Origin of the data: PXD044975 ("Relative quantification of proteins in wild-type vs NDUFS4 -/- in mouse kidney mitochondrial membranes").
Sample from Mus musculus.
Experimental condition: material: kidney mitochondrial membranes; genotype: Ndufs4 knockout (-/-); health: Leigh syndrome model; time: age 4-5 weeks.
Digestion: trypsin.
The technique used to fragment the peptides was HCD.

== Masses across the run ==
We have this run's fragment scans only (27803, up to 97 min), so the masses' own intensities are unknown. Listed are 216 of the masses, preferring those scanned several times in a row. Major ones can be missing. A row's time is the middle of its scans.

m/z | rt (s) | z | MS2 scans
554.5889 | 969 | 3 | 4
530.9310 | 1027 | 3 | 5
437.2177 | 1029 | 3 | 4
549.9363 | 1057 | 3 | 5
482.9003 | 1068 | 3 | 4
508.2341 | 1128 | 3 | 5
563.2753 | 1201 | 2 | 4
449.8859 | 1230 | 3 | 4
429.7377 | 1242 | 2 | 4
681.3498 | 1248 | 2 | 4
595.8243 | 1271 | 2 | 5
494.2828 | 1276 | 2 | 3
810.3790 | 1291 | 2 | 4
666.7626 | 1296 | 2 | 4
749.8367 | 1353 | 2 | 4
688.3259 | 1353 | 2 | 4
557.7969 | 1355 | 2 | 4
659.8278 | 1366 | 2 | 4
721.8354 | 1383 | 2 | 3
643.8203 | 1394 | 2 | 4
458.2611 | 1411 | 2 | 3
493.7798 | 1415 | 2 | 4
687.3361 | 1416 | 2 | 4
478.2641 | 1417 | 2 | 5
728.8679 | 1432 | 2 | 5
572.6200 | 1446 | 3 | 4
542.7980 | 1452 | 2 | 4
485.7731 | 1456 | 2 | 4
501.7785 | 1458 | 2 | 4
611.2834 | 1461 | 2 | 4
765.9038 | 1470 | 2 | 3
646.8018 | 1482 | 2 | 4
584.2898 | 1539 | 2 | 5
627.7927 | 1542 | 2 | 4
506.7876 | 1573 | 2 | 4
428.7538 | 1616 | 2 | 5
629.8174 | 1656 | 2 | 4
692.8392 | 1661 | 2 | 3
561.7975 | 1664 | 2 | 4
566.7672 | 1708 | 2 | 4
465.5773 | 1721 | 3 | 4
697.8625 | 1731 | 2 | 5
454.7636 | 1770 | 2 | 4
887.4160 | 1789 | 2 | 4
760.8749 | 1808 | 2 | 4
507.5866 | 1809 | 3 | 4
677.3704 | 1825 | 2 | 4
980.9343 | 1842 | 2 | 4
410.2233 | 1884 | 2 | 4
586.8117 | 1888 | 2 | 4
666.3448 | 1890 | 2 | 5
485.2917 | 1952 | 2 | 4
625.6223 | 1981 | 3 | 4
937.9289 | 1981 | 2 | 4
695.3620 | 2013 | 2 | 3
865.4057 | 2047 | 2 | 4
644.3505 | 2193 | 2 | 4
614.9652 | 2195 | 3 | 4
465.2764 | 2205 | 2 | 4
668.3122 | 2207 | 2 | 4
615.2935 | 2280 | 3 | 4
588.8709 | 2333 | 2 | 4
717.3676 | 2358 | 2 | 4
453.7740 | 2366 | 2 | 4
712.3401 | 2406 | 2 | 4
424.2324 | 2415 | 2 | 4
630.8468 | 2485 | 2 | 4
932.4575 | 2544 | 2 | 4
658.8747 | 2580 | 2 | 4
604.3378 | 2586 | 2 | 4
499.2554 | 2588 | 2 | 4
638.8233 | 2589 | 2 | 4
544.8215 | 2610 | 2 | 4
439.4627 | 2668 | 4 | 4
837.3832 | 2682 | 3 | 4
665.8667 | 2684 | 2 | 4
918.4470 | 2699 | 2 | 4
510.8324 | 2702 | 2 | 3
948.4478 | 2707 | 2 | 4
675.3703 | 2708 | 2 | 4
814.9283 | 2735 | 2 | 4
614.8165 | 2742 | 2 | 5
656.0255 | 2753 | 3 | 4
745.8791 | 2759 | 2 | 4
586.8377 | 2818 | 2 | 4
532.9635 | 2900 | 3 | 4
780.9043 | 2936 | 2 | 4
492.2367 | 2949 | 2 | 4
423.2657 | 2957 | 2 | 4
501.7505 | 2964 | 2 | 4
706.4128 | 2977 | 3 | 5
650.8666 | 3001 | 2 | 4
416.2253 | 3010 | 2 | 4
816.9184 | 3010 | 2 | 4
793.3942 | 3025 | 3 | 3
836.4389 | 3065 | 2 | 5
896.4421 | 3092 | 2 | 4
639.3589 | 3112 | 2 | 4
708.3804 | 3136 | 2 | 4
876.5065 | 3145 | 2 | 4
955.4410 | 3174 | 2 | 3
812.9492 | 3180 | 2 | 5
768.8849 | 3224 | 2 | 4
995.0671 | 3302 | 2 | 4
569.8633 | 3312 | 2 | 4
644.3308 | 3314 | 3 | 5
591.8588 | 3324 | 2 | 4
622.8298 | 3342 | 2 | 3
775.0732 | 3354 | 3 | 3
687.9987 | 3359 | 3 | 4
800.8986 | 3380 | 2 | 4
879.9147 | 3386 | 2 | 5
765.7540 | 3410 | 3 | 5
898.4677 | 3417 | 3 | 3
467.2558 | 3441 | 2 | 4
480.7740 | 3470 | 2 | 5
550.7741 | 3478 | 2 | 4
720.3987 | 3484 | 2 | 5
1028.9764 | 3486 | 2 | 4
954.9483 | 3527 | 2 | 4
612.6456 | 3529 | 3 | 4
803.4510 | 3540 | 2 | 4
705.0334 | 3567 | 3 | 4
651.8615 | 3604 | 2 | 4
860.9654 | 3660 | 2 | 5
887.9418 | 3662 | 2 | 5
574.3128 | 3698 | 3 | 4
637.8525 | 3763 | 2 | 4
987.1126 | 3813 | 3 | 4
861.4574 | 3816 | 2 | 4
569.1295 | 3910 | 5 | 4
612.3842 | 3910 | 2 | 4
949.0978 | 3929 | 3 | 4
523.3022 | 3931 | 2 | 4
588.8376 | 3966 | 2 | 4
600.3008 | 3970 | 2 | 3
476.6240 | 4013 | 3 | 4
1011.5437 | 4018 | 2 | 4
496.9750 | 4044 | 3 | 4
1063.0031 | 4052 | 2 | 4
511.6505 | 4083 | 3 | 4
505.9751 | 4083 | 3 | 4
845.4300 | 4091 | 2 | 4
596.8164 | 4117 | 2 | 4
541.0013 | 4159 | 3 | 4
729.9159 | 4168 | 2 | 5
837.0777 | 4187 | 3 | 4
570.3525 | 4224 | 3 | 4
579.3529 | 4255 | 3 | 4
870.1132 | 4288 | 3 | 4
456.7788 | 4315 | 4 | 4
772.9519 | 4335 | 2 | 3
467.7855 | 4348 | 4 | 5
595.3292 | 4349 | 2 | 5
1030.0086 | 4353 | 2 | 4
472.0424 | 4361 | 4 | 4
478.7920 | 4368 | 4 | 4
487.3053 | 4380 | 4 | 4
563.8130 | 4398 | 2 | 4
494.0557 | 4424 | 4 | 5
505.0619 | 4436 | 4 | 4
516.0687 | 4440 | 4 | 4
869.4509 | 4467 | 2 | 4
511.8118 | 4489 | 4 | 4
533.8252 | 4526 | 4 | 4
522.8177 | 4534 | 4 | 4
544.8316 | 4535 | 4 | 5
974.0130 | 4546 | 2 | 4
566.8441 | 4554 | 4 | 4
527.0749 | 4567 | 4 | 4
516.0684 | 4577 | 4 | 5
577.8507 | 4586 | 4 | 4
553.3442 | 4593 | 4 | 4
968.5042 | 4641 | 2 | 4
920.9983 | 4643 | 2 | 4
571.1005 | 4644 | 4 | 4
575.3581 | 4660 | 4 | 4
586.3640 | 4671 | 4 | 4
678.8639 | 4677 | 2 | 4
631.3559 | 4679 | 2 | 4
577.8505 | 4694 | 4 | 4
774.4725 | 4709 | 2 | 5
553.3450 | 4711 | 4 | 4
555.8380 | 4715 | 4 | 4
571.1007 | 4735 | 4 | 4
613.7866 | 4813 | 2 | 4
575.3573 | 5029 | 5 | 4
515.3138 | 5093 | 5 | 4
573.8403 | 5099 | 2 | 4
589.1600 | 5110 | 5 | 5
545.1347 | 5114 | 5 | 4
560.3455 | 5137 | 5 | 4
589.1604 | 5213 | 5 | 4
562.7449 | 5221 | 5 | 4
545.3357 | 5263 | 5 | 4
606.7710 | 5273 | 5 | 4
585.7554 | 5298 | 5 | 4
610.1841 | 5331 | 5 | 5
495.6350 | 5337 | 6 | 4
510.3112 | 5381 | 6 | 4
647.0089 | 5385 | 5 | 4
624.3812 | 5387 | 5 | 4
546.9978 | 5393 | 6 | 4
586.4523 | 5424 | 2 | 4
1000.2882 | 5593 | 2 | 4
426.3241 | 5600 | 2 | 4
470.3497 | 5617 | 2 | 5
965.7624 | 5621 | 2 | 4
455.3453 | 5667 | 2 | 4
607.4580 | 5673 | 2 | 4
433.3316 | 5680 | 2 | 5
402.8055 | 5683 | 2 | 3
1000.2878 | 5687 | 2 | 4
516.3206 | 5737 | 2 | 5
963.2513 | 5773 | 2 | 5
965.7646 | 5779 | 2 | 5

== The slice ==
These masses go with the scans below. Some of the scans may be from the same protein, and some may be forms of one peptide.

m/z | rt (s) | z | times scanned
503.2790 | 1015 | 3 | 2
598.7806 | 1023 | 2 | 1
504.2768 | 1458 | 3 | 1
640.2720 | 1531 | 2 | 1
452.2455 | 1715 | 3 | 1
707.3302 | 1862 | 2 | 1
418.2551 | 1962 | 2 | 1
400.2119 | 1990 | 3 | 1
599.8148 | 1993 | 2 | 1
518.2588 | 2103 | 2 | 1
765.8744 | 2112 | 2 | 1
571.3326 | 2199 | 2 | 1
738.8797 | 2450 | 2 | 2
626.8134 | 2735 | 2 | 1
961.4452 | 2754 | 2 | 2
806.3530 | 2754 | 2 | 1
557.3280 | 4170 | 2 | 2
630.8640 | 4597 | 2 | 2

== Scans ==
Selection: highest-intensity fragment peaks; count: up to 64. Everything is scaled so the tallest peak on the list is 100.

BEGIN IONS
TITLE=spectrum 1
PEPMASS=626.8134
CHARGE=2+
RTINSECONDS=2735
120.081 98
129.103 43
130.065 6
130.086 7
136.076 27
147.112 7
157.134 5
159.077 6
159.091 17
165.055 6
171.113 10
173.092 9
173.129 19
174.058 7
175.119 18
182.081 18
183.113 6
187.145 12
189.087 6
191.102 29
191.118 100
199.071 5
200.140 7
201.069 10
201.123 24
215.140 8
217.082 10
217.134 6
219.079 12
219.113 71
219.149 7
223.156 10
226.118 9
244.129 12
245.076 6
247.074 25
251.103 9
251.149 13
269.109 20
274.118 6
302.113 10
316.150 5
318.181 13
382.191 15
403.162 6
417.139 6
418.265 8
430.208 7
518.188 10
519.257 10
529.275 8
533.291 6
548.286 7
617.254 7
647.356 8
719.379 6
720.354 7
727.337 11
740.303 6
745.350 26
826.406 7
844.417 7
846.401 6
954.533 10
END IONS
Peptide: AFVTDWDKVTA (confidence 99%)
From: ATPase family AAA domain-containing protein 3A (Atad3a, Q925I1)
Fragment annotation:
ion	m/z
y2	191.10
y4	418.27
y5	533.29
b2	219.11
b3	318.18
y2-H2O	173.09
a2	191.12
int(VTD)	316.15
int(TDW)	403.16
int(DWD)	417.14
int(WDK)	430.21
int(TDWD)	518.19
int(WDKV)	529.28
imm(F)	120.08
imm(W)	159.09

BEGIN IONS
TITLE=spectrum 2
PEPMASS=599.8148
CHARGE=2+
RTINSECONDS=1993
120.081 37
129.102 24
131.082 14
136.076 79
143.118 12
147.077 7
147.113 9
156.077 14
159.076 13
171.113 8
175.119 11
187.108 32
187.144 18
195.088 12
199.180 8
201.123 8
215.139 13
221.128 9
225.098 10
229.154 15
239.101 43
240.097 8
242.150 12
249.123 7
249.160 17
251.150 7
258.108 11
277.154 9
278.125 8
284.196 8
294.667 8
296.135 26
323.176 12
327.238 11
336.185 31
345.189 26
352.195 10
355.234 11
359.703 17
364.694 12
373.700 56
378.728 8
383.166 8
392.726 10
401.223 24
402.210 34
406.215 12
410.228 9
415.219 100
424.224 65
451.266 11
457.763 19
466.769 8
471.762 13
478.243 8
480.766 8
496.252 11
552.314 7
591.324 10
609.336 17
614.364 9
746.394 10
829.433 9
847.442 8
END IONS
Peptide: TGHSLLHTLYG (confidence 99%)
From: Succinate dehydrogenase [ubiquinone] flavoprotein subunit, mitochondrial (Sdha, Q8K2B3)
Fragment annotation:
ion	m/z
y2	239.10
y6^2+	352.20
b2	159.08
b3	296.14
b4	383.17
b5	496.25
b6	609.34
b7	746.39
b7^2+	373.70
b8	847.44
b8^2+	424.22
b9^2+	480.77
b3-H2O	278.13
b5-H2O	478.24
b6-H2O	591.32
b7-H2O^2+	364.69
b8-H2O	829.43
b8-H2O^2+	415.22
b9-H2O^2+	471.76
a2	131.08
int(TL-CO)	187.14
int(GH)	195.09
int(SL)	201.12
int(TL)	215.14
int(HS)	225.10
int(LY-CO)	249.16
int(LH)	251.15
int(LY)	277.15
int(HSLL)	451.27
imm(Y)	136.08

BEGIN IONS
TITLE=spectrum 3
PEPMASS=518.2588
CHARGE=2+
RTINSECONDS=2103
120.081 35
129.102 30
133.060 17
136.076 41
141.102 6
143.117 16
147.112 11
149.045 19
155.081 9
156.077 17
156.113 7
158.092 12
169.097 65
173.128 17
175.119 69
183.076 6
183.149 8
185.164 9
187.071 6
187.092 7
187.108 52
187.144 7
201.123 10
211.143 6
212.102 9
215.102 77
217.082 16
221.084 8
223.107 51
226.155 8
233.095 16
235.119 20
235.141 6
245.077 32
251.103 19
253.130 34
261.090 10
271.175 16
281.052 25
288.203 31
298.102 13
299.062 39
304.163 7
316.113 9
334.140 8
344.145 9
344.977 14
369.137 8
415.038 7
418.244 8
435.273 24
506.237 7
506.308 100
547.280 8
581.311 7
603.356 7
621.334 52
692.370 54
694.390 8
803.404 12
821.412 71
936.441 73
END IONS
Peptide: VDEADAFLR (confidence 99%)
From: ATPase family AAA domain-containing protein 3A (Atad3a, Q925I1)
Fragment annotation:
ion	m/z
y1	175.12
y2	288.20
y3	435.27
y4	506.31
y5	621.33
y6	692.37
y7	821.41
y8	936.44
b2	215.10
b3	344.15
y1-NH3	158.09
y2-NH3	271.18
y3-NH3	418.24
y7-H2O	803.40
a2	187.11
int(AD)	187.07
int(DE-CO)	217.08
int(DE)	245.08
int(DEA-H2O)	298.10
int(DEA)	316.11
int(DAF)	334.14
imm(F)	120.08

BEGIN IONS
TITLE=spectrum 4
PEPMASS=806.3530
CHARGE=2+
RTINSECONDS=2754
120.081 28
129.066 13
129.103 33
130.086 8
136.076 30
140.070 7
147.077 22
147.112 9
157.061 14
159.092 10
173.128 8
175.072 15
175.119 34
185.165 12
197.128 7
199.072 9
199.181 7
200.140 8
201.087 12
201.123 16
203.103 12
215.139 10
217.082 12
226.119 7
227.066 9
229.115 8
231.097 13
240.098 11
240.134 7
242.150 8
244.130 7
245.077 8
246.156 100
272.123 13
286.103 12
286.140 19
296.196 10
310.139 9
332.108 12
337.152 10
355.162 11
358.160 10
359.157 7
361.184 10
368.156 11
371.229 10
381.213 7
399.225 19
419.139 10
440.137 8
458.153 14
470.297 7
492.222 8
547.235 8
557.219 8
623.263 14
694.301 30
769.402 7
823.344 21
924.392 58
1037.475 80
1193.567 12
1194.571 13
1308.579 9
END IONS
Peptide: SSEDGVLTEAMMDAR (confidence 99%)
From: ATPase family AAA domain-containing protein 3A (Atad3a, Q925I1)
Fragment annotation:
ion	m/z
y1	175.12
y2	246.16
y3	361.18
y4	492.22
y5	623.26
y6	694.30
y7	823.34
y8	924.39
y9	1037.48
y11	1193.57
b2	175.07
b4	419.14
b2-H2O	157.06
b3-H2O	286.10
b5-H2O	458.15
b6-H2O	557.22
a2	147.08
int(LT-H2O)	197.13
int(SE-H2O)	199.07
int(EA)	201.09
int(TE-CO)	203.10
int(LT)	215.14
int(SE)	217.08
int(ED-H2O)	227.07
int(TE)	231.10
int(ED)	245.08
int(DGV)	272.12
int(SED)	332.11
int(GVLT)	371.23
y11 13C	1194.57

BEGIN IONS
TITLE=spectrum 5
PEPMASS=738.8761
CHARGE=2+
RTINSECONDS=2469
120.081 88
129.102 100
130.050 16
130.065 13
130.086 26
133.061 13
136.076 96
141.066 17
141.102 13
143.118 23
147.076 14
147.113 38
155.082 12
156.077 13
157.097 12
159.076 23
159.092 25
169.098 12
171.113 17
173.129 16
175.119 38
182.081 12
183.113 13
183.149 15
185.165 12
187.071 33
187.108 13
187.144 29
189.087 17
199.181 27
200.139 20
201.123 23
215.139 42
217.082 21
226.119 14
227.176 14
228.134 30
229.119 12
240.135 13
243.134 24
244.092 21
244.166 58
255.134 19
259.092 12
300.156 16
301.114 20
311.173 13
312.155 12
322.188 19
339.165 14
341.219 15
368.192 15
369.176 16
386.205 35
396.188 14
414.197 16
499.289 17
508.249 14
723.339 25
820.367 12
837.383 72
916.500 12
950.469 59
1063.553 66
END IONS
Peptide: GEGGILINSQGERF (confidence 99%)
From: Succinate dehydrogenase [ubiquinone] flavoprotein subunit, mitochondrial (Sdha, Q8K2B3)
Fragment annotation:
ion	m/z
y2	322.19
y4	508.25
y6	723.34
y7	837.38
y8	950.47
y9	1063.55
b2	187.07
b3	244.09
b4	301.11
b5	414.20
b5-H2O	396.19
a2	159.08
a5	386.21
int(GGI)	228.13
int(LIN)	341.22
imm(F)	120.08

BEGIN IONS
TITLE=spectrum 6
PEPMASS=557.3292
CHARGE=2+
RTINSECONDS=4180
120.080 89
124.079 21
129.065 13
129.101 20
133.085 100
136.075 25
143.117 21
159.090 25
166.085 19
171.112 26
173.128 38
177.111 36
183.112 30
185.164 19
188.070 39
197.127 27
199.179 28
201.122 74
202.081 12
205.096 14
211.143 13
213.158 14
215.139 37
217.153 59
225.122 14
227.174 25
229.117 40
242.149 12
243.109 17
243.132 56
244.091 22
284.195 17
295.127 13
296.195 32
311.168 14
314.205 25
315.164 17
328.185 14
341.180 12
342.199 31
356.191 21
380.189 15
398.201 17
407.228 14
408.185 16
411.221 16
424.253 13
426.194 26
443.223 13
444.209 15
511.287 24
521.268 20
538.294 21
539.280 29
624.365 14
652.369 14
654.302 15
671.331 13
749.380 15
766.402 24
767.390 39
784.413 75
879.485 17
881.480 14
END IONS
Peptide: LGANSLLDLVV (confidence 99%)
From: Succinate dehydrogenase [ubiquinone] flavoprotein subunit, mitochondrial (Sdha, Q8K2B3)
Fragment annotation:
ion	m/z
y2	217.15
b2	171.11
b3	242.15
b4	356.19
b5	443.22
b8	784.41
b5-NH3	426.19
b6-H2O	538.29
b6-NH3	539.28
b8-H2O	766.40
b8-NH3	767.39
b9-H2O	879.49
a2	143.12
int(GAN)	243.11
int(SLL-H2O)	296.20
int(SLL)	314.21
int(NSL)	315.16
int(DLV)	328.19
int(LLD)	342.20

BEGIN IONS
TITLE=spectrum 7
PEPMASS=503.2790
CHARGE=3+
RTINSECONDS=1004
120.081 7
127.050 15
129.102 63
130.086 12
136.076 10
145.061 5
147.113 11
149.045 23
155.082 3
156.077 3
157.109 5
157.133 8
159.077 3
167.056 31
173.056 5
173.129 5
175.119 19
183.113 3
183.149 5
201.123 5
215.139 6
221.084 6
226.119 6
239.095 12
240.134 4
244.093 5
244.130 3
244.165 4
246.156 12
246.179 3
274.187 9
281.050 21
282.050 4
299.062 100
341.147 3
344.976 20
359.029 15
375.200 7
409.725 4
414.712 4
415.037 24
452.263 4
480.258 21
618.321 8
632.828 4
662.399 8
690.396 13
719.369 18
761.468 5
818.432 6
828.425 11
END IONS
Peptide: RPPEPLVTDKEAR (confidence 99%)
From: All-trans-retinol 13,14-reductase (Retsat, Q64FW2)
Fragment annotation:
ion	m/z
y1	175.12
y2	246.16
y3	375.20
y5	618.32
y6	719.37
y7	818.43
y7^2+	409.73
b4	480.26
b6	690.40
y1-H2O	157.11
a4	452.26
a6	662.40

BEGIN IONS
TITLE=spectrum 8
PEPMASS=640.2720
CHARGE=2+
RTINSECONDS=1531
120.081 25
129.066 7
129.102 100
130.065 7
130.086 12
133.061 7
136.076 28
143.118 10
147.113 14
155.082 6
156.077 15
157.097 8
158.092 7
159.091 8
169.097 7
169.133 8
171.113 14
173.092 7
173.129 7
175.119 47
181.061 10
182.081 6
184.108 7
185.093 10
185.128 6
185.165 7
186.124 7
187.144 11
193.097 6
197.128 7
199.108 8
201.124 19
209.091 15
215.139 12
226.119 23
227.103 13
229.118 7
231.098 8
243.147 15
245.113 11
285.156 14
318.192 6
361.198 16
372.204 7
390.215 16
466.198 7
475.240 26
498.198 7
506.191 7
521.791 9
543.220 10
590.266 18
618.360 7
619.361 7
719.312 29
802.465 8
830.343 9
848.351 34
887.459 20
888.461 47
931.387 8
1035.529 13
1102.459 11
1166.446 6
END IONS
Peptide: LGNM[Oxidation]EEDNWR (confidence 99%)
From: Succinate dehydrogenase [ubiquinone] flavoprotein subunit, mitochondrial (Sdha, Q8K2B3)
Fragment annotation:
ion	m/z
y1	175.12
y2	361.20
y3	475.24
y4	590.27
y5	719.31
y6	848.35
y7^2+	498.20
y9	1166.45
b2	171.11
b3	285.16
y1-NH3	158.09
y6-H2O	830.34
y7-CH4SO	931.39
y7-CH4SO^2+	466.20
y9-CH4SO	1102.46
b5-H2O	543.22
a2	143.12
imm(W)	159.09

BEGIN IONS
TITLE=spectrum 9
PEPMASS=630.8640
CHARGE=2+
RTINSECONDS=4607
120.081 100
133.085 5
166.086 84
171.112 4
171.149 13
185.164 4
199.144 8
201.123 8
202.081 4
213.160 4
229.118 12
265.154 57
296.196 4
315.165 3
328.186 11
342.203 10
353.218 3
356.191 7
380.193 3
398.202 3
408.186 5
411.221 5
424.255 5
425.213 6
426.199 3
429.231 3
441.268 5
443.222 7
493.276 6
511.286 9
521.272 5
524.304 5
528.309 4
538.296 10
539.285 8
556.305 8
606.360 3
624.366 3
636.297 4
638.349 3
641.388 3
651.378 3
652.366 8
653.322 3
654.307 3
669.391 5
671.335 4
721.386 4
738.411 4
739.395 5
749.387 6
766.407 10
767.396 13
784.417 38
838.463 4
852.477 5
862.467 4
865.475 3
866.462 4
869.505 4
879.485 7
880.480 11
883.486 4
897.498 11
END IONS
Compared with scan 6, the neutral mass is about 147.07 Da heavier. Shared peaks include scan 6's b2, b4, b5 and b8.
Peptide: LGANSLLDLVVF (confidence 99%)
From: Succinate dehydrogenase [ubiquinone] flavoprotein subunit, mitochondrial (Sdha, Q8K2B3)
Fragment annotation:
ion	m/z
y1	166.09
y2	265.15
b2	171.11
b4	356.19
b5	443.22
b6	556.31
b7	669.39
b8	784.42
b9	897.50
b5-H2O	425.21
b5-NH3	426.20
b6-H2O	538.30
b6-NH3	539.29
b7-H2O	651.38
b7-NH3	652.37
b8-H2O	766.41
b8-NH3	767.40
b9-H2O	879.49
b9-NH3	880.48
a6	528.31
a9	869.51
int(VV-CO)	171.15
int(LV-CO)	185.16
int(VV)	199.14
int(SL)	201.12
int(NS)	202.08
int(LV)	213.16
int(LD)	229.12
int(NSL)	315.17
int(DLV)	328.19
int(LLD)	342.20
int(SLLD)	429.23
int(LDLV)	441.27
imm(F)	120.08

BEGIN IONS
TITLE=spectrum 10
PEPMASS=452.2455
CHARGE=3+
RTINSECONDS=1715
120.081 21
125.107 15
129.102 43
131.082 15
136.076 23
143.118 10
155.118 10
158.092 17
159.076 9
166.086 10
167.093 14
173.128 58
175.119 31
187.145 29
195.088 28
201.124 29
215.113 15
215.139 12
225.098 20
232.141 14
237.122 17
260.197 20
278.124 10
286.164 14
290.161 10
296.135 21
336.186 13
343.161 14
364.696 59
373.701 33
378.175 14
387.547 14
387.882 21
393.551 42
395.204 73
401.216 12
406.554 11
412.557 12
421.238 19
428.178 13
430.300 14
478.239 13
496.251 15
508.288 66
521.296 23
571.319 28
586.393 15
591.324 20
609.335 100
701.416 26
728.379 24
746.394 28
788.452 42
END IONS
Against scan 2, this peptide measures about 156.10 Da heavier. Recurring here: scan 2's b2, b3, b5, b6, b7 and b7^2+. Moved by the same mass: scan 2's y2 to 395.20 (y3 here).
Peptide: TGHSLLHTLYGR (confidence 99%)
From: Succinate dehydrogenase [ubiquinone] flavoprotein subunit, mitochondrial (Sdha, Q8K2B3)
Fragment annotation:
ion	m/z
y1	175.12
y2	232.14
y3	395.20
y4	508.29
b2	159.08
b3	296.14
b5	496.25
b6	609.34
b7	746.39
b7^2+	373.70
y1-NH3	158.09
y2-NH3	215.11
y3-NH3	378.18
y7-H2O^2+	421.24
y9-H2O^2+	521.30
b3-H2O	278.12
b5-H2O	478.24
b6-H2O	591.32
b7-H2O	728.38
b7-H2O^2+	364.70
a2	131.08
int(GH-CO)	167.09
int(TL-CO)	187.15
int(GH)	195.09
int(TL)	215.14
int(HS)	225.10
imm(Y)	136.08
Probable second peptide in the scan: LSDGVAVLK, charge 2, m/z 451.27; its peaks: b2 201.12, y2 260.20, y4 430.30, y6 586.39, y7 701.42, y8 788.45

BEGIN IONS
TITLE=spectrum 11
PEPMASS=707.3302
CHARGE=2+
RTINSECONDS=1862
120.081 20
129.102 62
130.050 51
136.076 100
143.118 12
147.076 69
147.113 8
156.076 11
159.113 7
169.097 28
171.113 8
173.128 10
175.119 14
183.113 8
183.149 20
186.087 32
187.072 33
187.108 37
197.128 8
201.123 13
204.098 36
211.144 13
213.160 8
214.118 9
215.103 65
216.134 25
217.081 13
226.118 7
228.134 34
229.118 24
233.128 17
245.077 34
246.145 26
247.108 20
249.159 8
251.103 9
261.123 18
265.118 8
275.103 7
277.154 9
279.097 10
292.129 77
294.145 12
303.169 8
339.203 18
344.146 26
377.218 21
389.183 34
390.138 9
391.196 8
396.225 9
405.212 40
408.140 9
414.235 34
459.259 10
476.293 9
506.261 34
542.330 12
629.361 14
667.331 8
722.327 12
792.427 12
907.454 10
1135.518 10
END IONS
Peptide: VDEYDYSKPIQG (confidence 99%)
From: Succinate dehydrogenase [ubiquinone] flavoprotein subunit, mitochondrial (Sdha, Q8K2B3)
Fragment annotation:
ion	m/z
y2	204.10
y4	414.24
y5	542.33
y6	629.36
y7	792.43
y8	907.45
b2	215.10
b3	344.15
y2-H2O	186.09
y2-NH3	187.07
y4-H2O	396.23
a2	187.11
int(PIQ)	339.20
int(DEY)	408.14
imm(Y)	136.08

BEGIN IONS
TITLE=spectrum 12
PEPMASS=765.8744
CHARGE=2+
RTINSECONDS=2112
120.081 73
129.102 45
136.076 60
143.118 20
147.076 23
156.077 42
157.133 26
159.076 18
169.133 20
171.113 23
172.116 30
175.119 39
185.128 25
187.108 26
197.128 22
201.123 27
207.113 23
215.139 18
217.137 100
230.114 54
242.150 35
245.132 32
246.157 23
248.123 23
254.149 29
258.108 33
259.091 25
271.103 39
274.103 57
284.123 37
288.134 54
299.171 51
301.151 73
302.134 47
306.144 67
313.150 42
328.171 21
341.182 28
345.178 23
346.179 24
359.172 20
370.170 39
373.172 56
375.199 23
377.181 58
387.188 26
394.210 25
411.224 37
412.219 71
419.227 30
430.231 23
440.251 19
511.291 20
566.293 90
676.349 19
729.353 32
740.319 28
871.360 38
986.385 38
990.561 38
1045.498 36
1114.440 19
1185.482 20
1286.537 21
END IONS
Peptide: VSDAISTQYPVVDH (confidence 99%)
From: Succinate dehydrogenase [ubiquinone] flavoprotein subunit, mitochondrial (Sdha, Q8K2B3)
Fragment annotation:
ion	m/z
y1	156.08
y2	271.10
y3	370.17
y5	566.29
y6	729.35
y9	1045.50
b2	187.11
b3	302.13
b4	373.17
b3-H2O	284.12
a4	345.18
int(SDA)	274.10
int(SDAI)	387.19
int(PVVD)	411.22
int(ISTQ)	430.23
imm(Y)	136.08

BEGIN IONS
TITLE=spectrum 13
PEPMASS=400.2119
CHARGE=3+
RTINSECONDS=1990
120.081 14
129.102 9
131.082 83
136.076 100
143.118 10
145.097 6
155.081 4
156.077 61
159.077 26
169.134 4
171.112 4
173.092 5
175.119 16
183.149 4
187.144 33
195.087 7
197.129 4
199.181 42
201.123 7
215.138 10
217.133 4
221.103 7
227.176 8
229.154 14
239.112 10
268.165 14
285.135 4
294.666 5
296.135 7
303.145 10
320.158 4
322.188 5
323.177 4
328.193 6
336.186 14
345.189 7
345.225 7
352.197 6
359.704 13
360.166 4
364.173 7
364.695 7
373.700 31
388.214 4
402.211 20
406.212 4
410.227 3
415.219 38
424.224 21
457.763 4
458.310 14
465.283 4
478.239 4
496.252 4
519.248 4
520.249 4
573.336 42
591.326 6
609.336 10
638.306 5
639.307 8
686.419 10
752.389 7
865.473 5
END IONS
Same neutral mass as scan 2, at another charge and at about the same time. Recurring here: scan 2's b2, b3, b5, b6, b7^2+, b8^2+ and y6^2+.
Peptide: TGHSLLHTLYG (confidence 95%)
From: Succinate dehydrogenase [ubiquinone] flavoprotein subunit, mitochondrial (Sdha, Q8K2B3)
Fragment annotation:
ion	m/z
y6^2+	352.20
b2	159.08
b3	296.14
b5	496.25
b6	609.34
b7^2+	373.70
b8^2+	424.22
b5-H2O	478.24
b6-H2O	591.33
b7-H2O^2+	364.70
b8-H2O^2+	415.22
a2	131.08
int(LLHT)	465.28
imm(Y)	136.08

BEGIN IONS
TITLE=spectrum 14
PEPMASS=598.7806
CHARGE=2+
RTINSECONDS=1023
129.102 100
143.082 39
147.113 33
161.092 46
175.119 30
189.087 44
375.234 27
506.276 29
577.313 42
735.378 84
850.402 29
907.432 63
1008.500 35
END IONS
Peptide: TSTGDGTAMVTR (confidence 99%)
From: Succinate dehydrogenase [ubiquinone] flavoprotein subunit, mitochondrial (Sdha, Q8K2B3)
Fragment annotation:
ion	m/z
y1	175.12
y3	375.23
y4	506.28
y5	577.31
y7	735.38
y8	850.40
y9	907.43
b2	189.09
a2	161.09

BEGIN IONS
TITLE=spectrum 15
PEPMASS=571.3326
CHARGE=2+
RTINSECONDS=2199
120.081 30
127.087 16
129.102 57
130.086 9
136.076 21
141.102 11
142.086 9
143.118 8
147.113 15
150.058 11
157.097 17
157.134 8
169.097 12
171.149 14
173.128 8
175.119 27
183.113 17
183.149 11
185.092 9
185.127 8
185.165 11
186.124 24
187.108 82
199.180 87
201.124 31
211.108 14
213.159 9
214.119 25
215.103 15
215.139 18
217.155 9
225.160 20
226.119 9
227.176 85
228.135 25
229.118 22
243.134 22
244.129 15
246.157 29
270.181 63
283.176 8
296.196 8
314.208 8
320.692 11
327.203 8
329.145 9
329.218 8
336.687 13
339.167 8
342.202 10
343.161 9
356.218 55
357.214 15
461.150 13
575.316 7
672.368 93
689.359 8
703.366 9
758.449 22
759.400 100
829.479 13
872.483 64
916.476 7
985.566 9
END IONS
Peptide: GVILSPSLEAR (confidence 99%)
From: ATPase family AAA domain-containing protein 3A (Atad3a, Q925I1)
Fragment annotation:
ion	m/z
y1	175.12
y2	246.16
y5	575.32
y6	672.37
y6^2+	336.69
y7	759.40
y8	872.48
y9	985.57
b2	157.10
b3	270.18
a2	129.10
int(ILS-H2O)	296.20
int(ILS)	314.21

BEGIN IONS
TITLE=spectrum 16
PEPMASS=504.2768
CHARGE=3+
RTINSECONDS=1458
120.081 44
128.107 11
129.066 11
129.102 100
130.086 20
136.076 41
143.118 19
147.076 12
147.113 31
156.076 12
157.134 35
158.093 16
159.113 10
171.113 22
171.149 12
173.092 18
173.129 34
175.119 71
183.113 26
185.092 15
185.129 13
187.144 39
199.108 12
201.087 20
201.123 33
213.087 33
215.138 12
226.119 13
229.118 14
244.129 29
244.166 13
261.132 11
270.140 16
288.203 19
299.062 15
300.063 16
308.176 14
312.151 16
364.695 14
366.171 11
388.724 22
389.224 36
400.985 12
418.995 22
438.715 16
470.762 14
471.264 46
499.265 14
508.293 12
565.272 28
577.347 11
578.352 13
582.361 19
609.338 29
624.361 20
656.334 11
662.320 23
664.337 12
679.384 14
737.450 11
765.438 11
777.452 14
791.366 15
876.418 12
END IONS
Compared with scan 10, the neutral mass is about 156.09 Da heavier. Shared peaks include that scan's y1 and y4. Moved by the same mass: scan 10's b6 to 765.44 (b7 here).
Peptide: RTGHSLLHTLYGR (confidence 90%)
From: Succinate dehydrogenase [ubiquinone] flavoprotein subunit, mitochondrial (Sdha, Q8K2B3)
Fragment annotation:
ion	m/z
y1	175.12
y4	508.29
y5	609.34
b3^2+	158.09
b5^2+	270.14
b7	765.44
y6-H2O^2+	364.70
b5-H2O^2+	261.13
imm(Y)	136.08

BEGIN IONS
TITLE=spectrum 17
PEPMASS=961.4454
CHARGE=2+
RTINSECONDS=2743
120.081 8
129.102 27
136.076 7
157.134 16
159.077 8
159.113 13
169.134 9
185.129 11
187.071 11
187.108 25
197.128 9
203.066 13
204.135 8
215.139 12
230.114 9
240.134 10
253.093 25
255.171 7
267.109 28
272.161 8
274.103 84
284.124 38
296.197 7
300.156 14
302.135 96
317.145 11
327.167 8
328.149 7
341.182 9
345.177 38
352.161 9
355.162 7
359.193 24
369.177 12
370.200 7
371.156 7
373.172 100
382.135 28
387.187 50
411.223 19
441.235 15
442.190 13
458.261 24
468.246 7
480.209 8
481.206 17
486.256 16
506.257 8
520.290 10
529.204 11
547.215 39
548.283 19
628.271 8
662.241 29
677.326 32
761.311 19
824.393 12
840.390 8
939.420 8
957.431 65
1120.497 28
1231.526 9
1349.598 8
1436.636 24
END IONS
Compared with scan 12, the neutral mass is about 391.14 Da heavier. Recurring here: that scan's b2, b3 and b4. Moved by the same mass: scan 12's y1 to 547.22 (y4 here), y2 to 662.24 (y5 here), y3 to 761.31 (y6 here), y5 to 957.43 (y8 here), y6 to 1120.50 (y9 here).
Peptide: VSDAISTQYPVVDHEFD (confidence 99%)
From: Succinate dehydrogenase [ubiquinone] flavoprotein subunit, mitochondrial (Sdha, Q8K2B3)
Fragment annotation:
ion	m/z
y4	547.22
y5	662.24
y6	761.31
y8	957.43
y9	1120.50
y11	1349.60
y12	1436.64
b2	187.11
b3	302.14
b4	373.17
b5	486.26
y4-H2O	529.20
y8-H2O	939.42
y10-NH3	1231.53
b3-H2O	284.12
b4-H2O	355.16
b5-H2O	468.25
a2	159.11
a4	345.18
a5	458.26
int(AI-CO)	157.13
int(DA-CO)	159.08
int(PV-CO)	169.13
int(AI)	185.13
int(DA)	187.07
int(PV)	197.13
int(SD)	203.07
int(TQ)	230.11
int(DH)	253.09
int(HE)	267.11
int(AIS)	272.16
int(SDA)	274.10
int(PVV)	296.20
int(DAI)	300.16
int(STQ)	317.15
int(VDH)	352.16
int(DHE)	382.14
int(SDAI)	387.19
int(PVVD)	411.22
int(STQY)	480.21
int(VDHE)	481.21
int(PVVDH)	548.28
int(PVVDHE)	677.33
imm(F)	120.08
imm(Y)	136.08

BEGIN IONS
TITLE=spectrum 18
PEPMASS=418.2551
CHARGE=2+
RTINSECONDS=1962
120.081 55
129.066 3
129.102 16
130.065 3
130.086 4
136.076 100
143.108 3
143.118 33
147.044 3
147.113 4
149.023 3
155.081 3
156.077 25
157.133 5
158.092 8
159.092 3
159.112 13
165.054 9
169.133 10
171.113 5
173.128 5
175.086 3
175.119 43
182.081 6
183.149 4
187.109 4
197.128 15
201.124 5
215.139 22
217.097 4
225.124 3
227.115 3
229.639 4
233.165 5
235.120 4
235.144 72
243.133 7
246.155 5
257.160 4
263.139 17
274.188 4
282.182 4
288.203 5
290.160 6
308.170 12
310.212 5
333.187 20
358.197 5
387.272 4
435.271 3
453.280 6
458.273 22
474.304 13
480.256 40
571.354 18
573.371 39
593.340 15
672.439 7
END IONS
Peptide: YVVSLVR (confidence 99%)
From: Large ribosomal subunit protein mL39 (Mrpl39, Q9JKF7)
Fragment annotation:
ion	m/z
y1	175.12
y2	274.19
y3	387.27
y4	474.30
y5	573.37
y6	672.44
b2	263.14
y1-NH3	158.09
y2-NH3	257.16
a2	235.14
int(VS-CO)	159.11
int(SL-CO)	173.13
int(VS)	187.11
int(SL)	201.12
imm(Y)	136.08

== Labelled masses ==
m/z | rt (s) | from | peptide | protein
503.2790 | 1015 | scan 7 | RPPEPLVTDKEAR | Retsat
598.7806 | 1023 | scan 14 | TSTGDGTAMVTR | Sdha
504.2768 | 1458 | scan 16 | RTGHSLLHTLYGR | Sdha
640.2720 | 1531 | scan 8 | LGNM[Oxidation]EEDNWR | Sdha
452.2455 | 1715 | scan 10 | TGHSLLHTLYGR | Sdha
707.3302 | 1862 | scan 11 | VDEYDYSKPIQG | Sdha
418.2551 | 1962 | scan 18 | YVVSLVR | Mrpl39
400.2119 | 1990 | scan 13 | TGHSLLHTLYG | Sdha
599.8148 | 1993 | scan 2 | TGHSLLHTLYG | Sdha
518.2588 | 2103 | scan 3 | VDEADAFLR | Atad3a
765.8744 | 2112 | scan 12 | VSDAISTQYPVVDH | Sdha
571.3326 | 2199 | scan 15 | GVILSPSLEAR | Atad3a
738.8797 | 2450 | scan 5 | GEGGILINSQGERF | Sdha
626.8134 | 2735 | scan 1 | AFVTDWDKVTA | Atad3a
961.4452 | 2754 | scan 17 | VSDAISTQYPVVDHEFD | Sdha
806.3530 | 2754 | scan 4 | SSEDGVLTEAMMDAR | Atad3a
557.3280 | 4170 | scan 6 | LGANSLLDLVV | Sdha
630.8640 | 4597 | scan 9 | LGANSLLDLVVF | Sdha

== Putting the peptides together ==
- Scans 1, 3, 4 and 15: 4 peptides of ATPase family AAA domain-containing protein 3A (Atad3a, Q925I1). These scans cover residues 238-248, 316-326, 409-417 and 542-556 of its 591 residues.
- Scans 2, 5, 6, 8, 9, 10, 11, 12, 13, 14, 16 and 17: 11 peptides of Succinate dehydrogenase [ubiquinone] flavoprotein subunit, mitochondrial (Sdha, Q8K2B3). These scans cover residues 47-63, 111-120, 195-207, 271-282, 313-326, 452-463 and 601-612 of its 664 residues.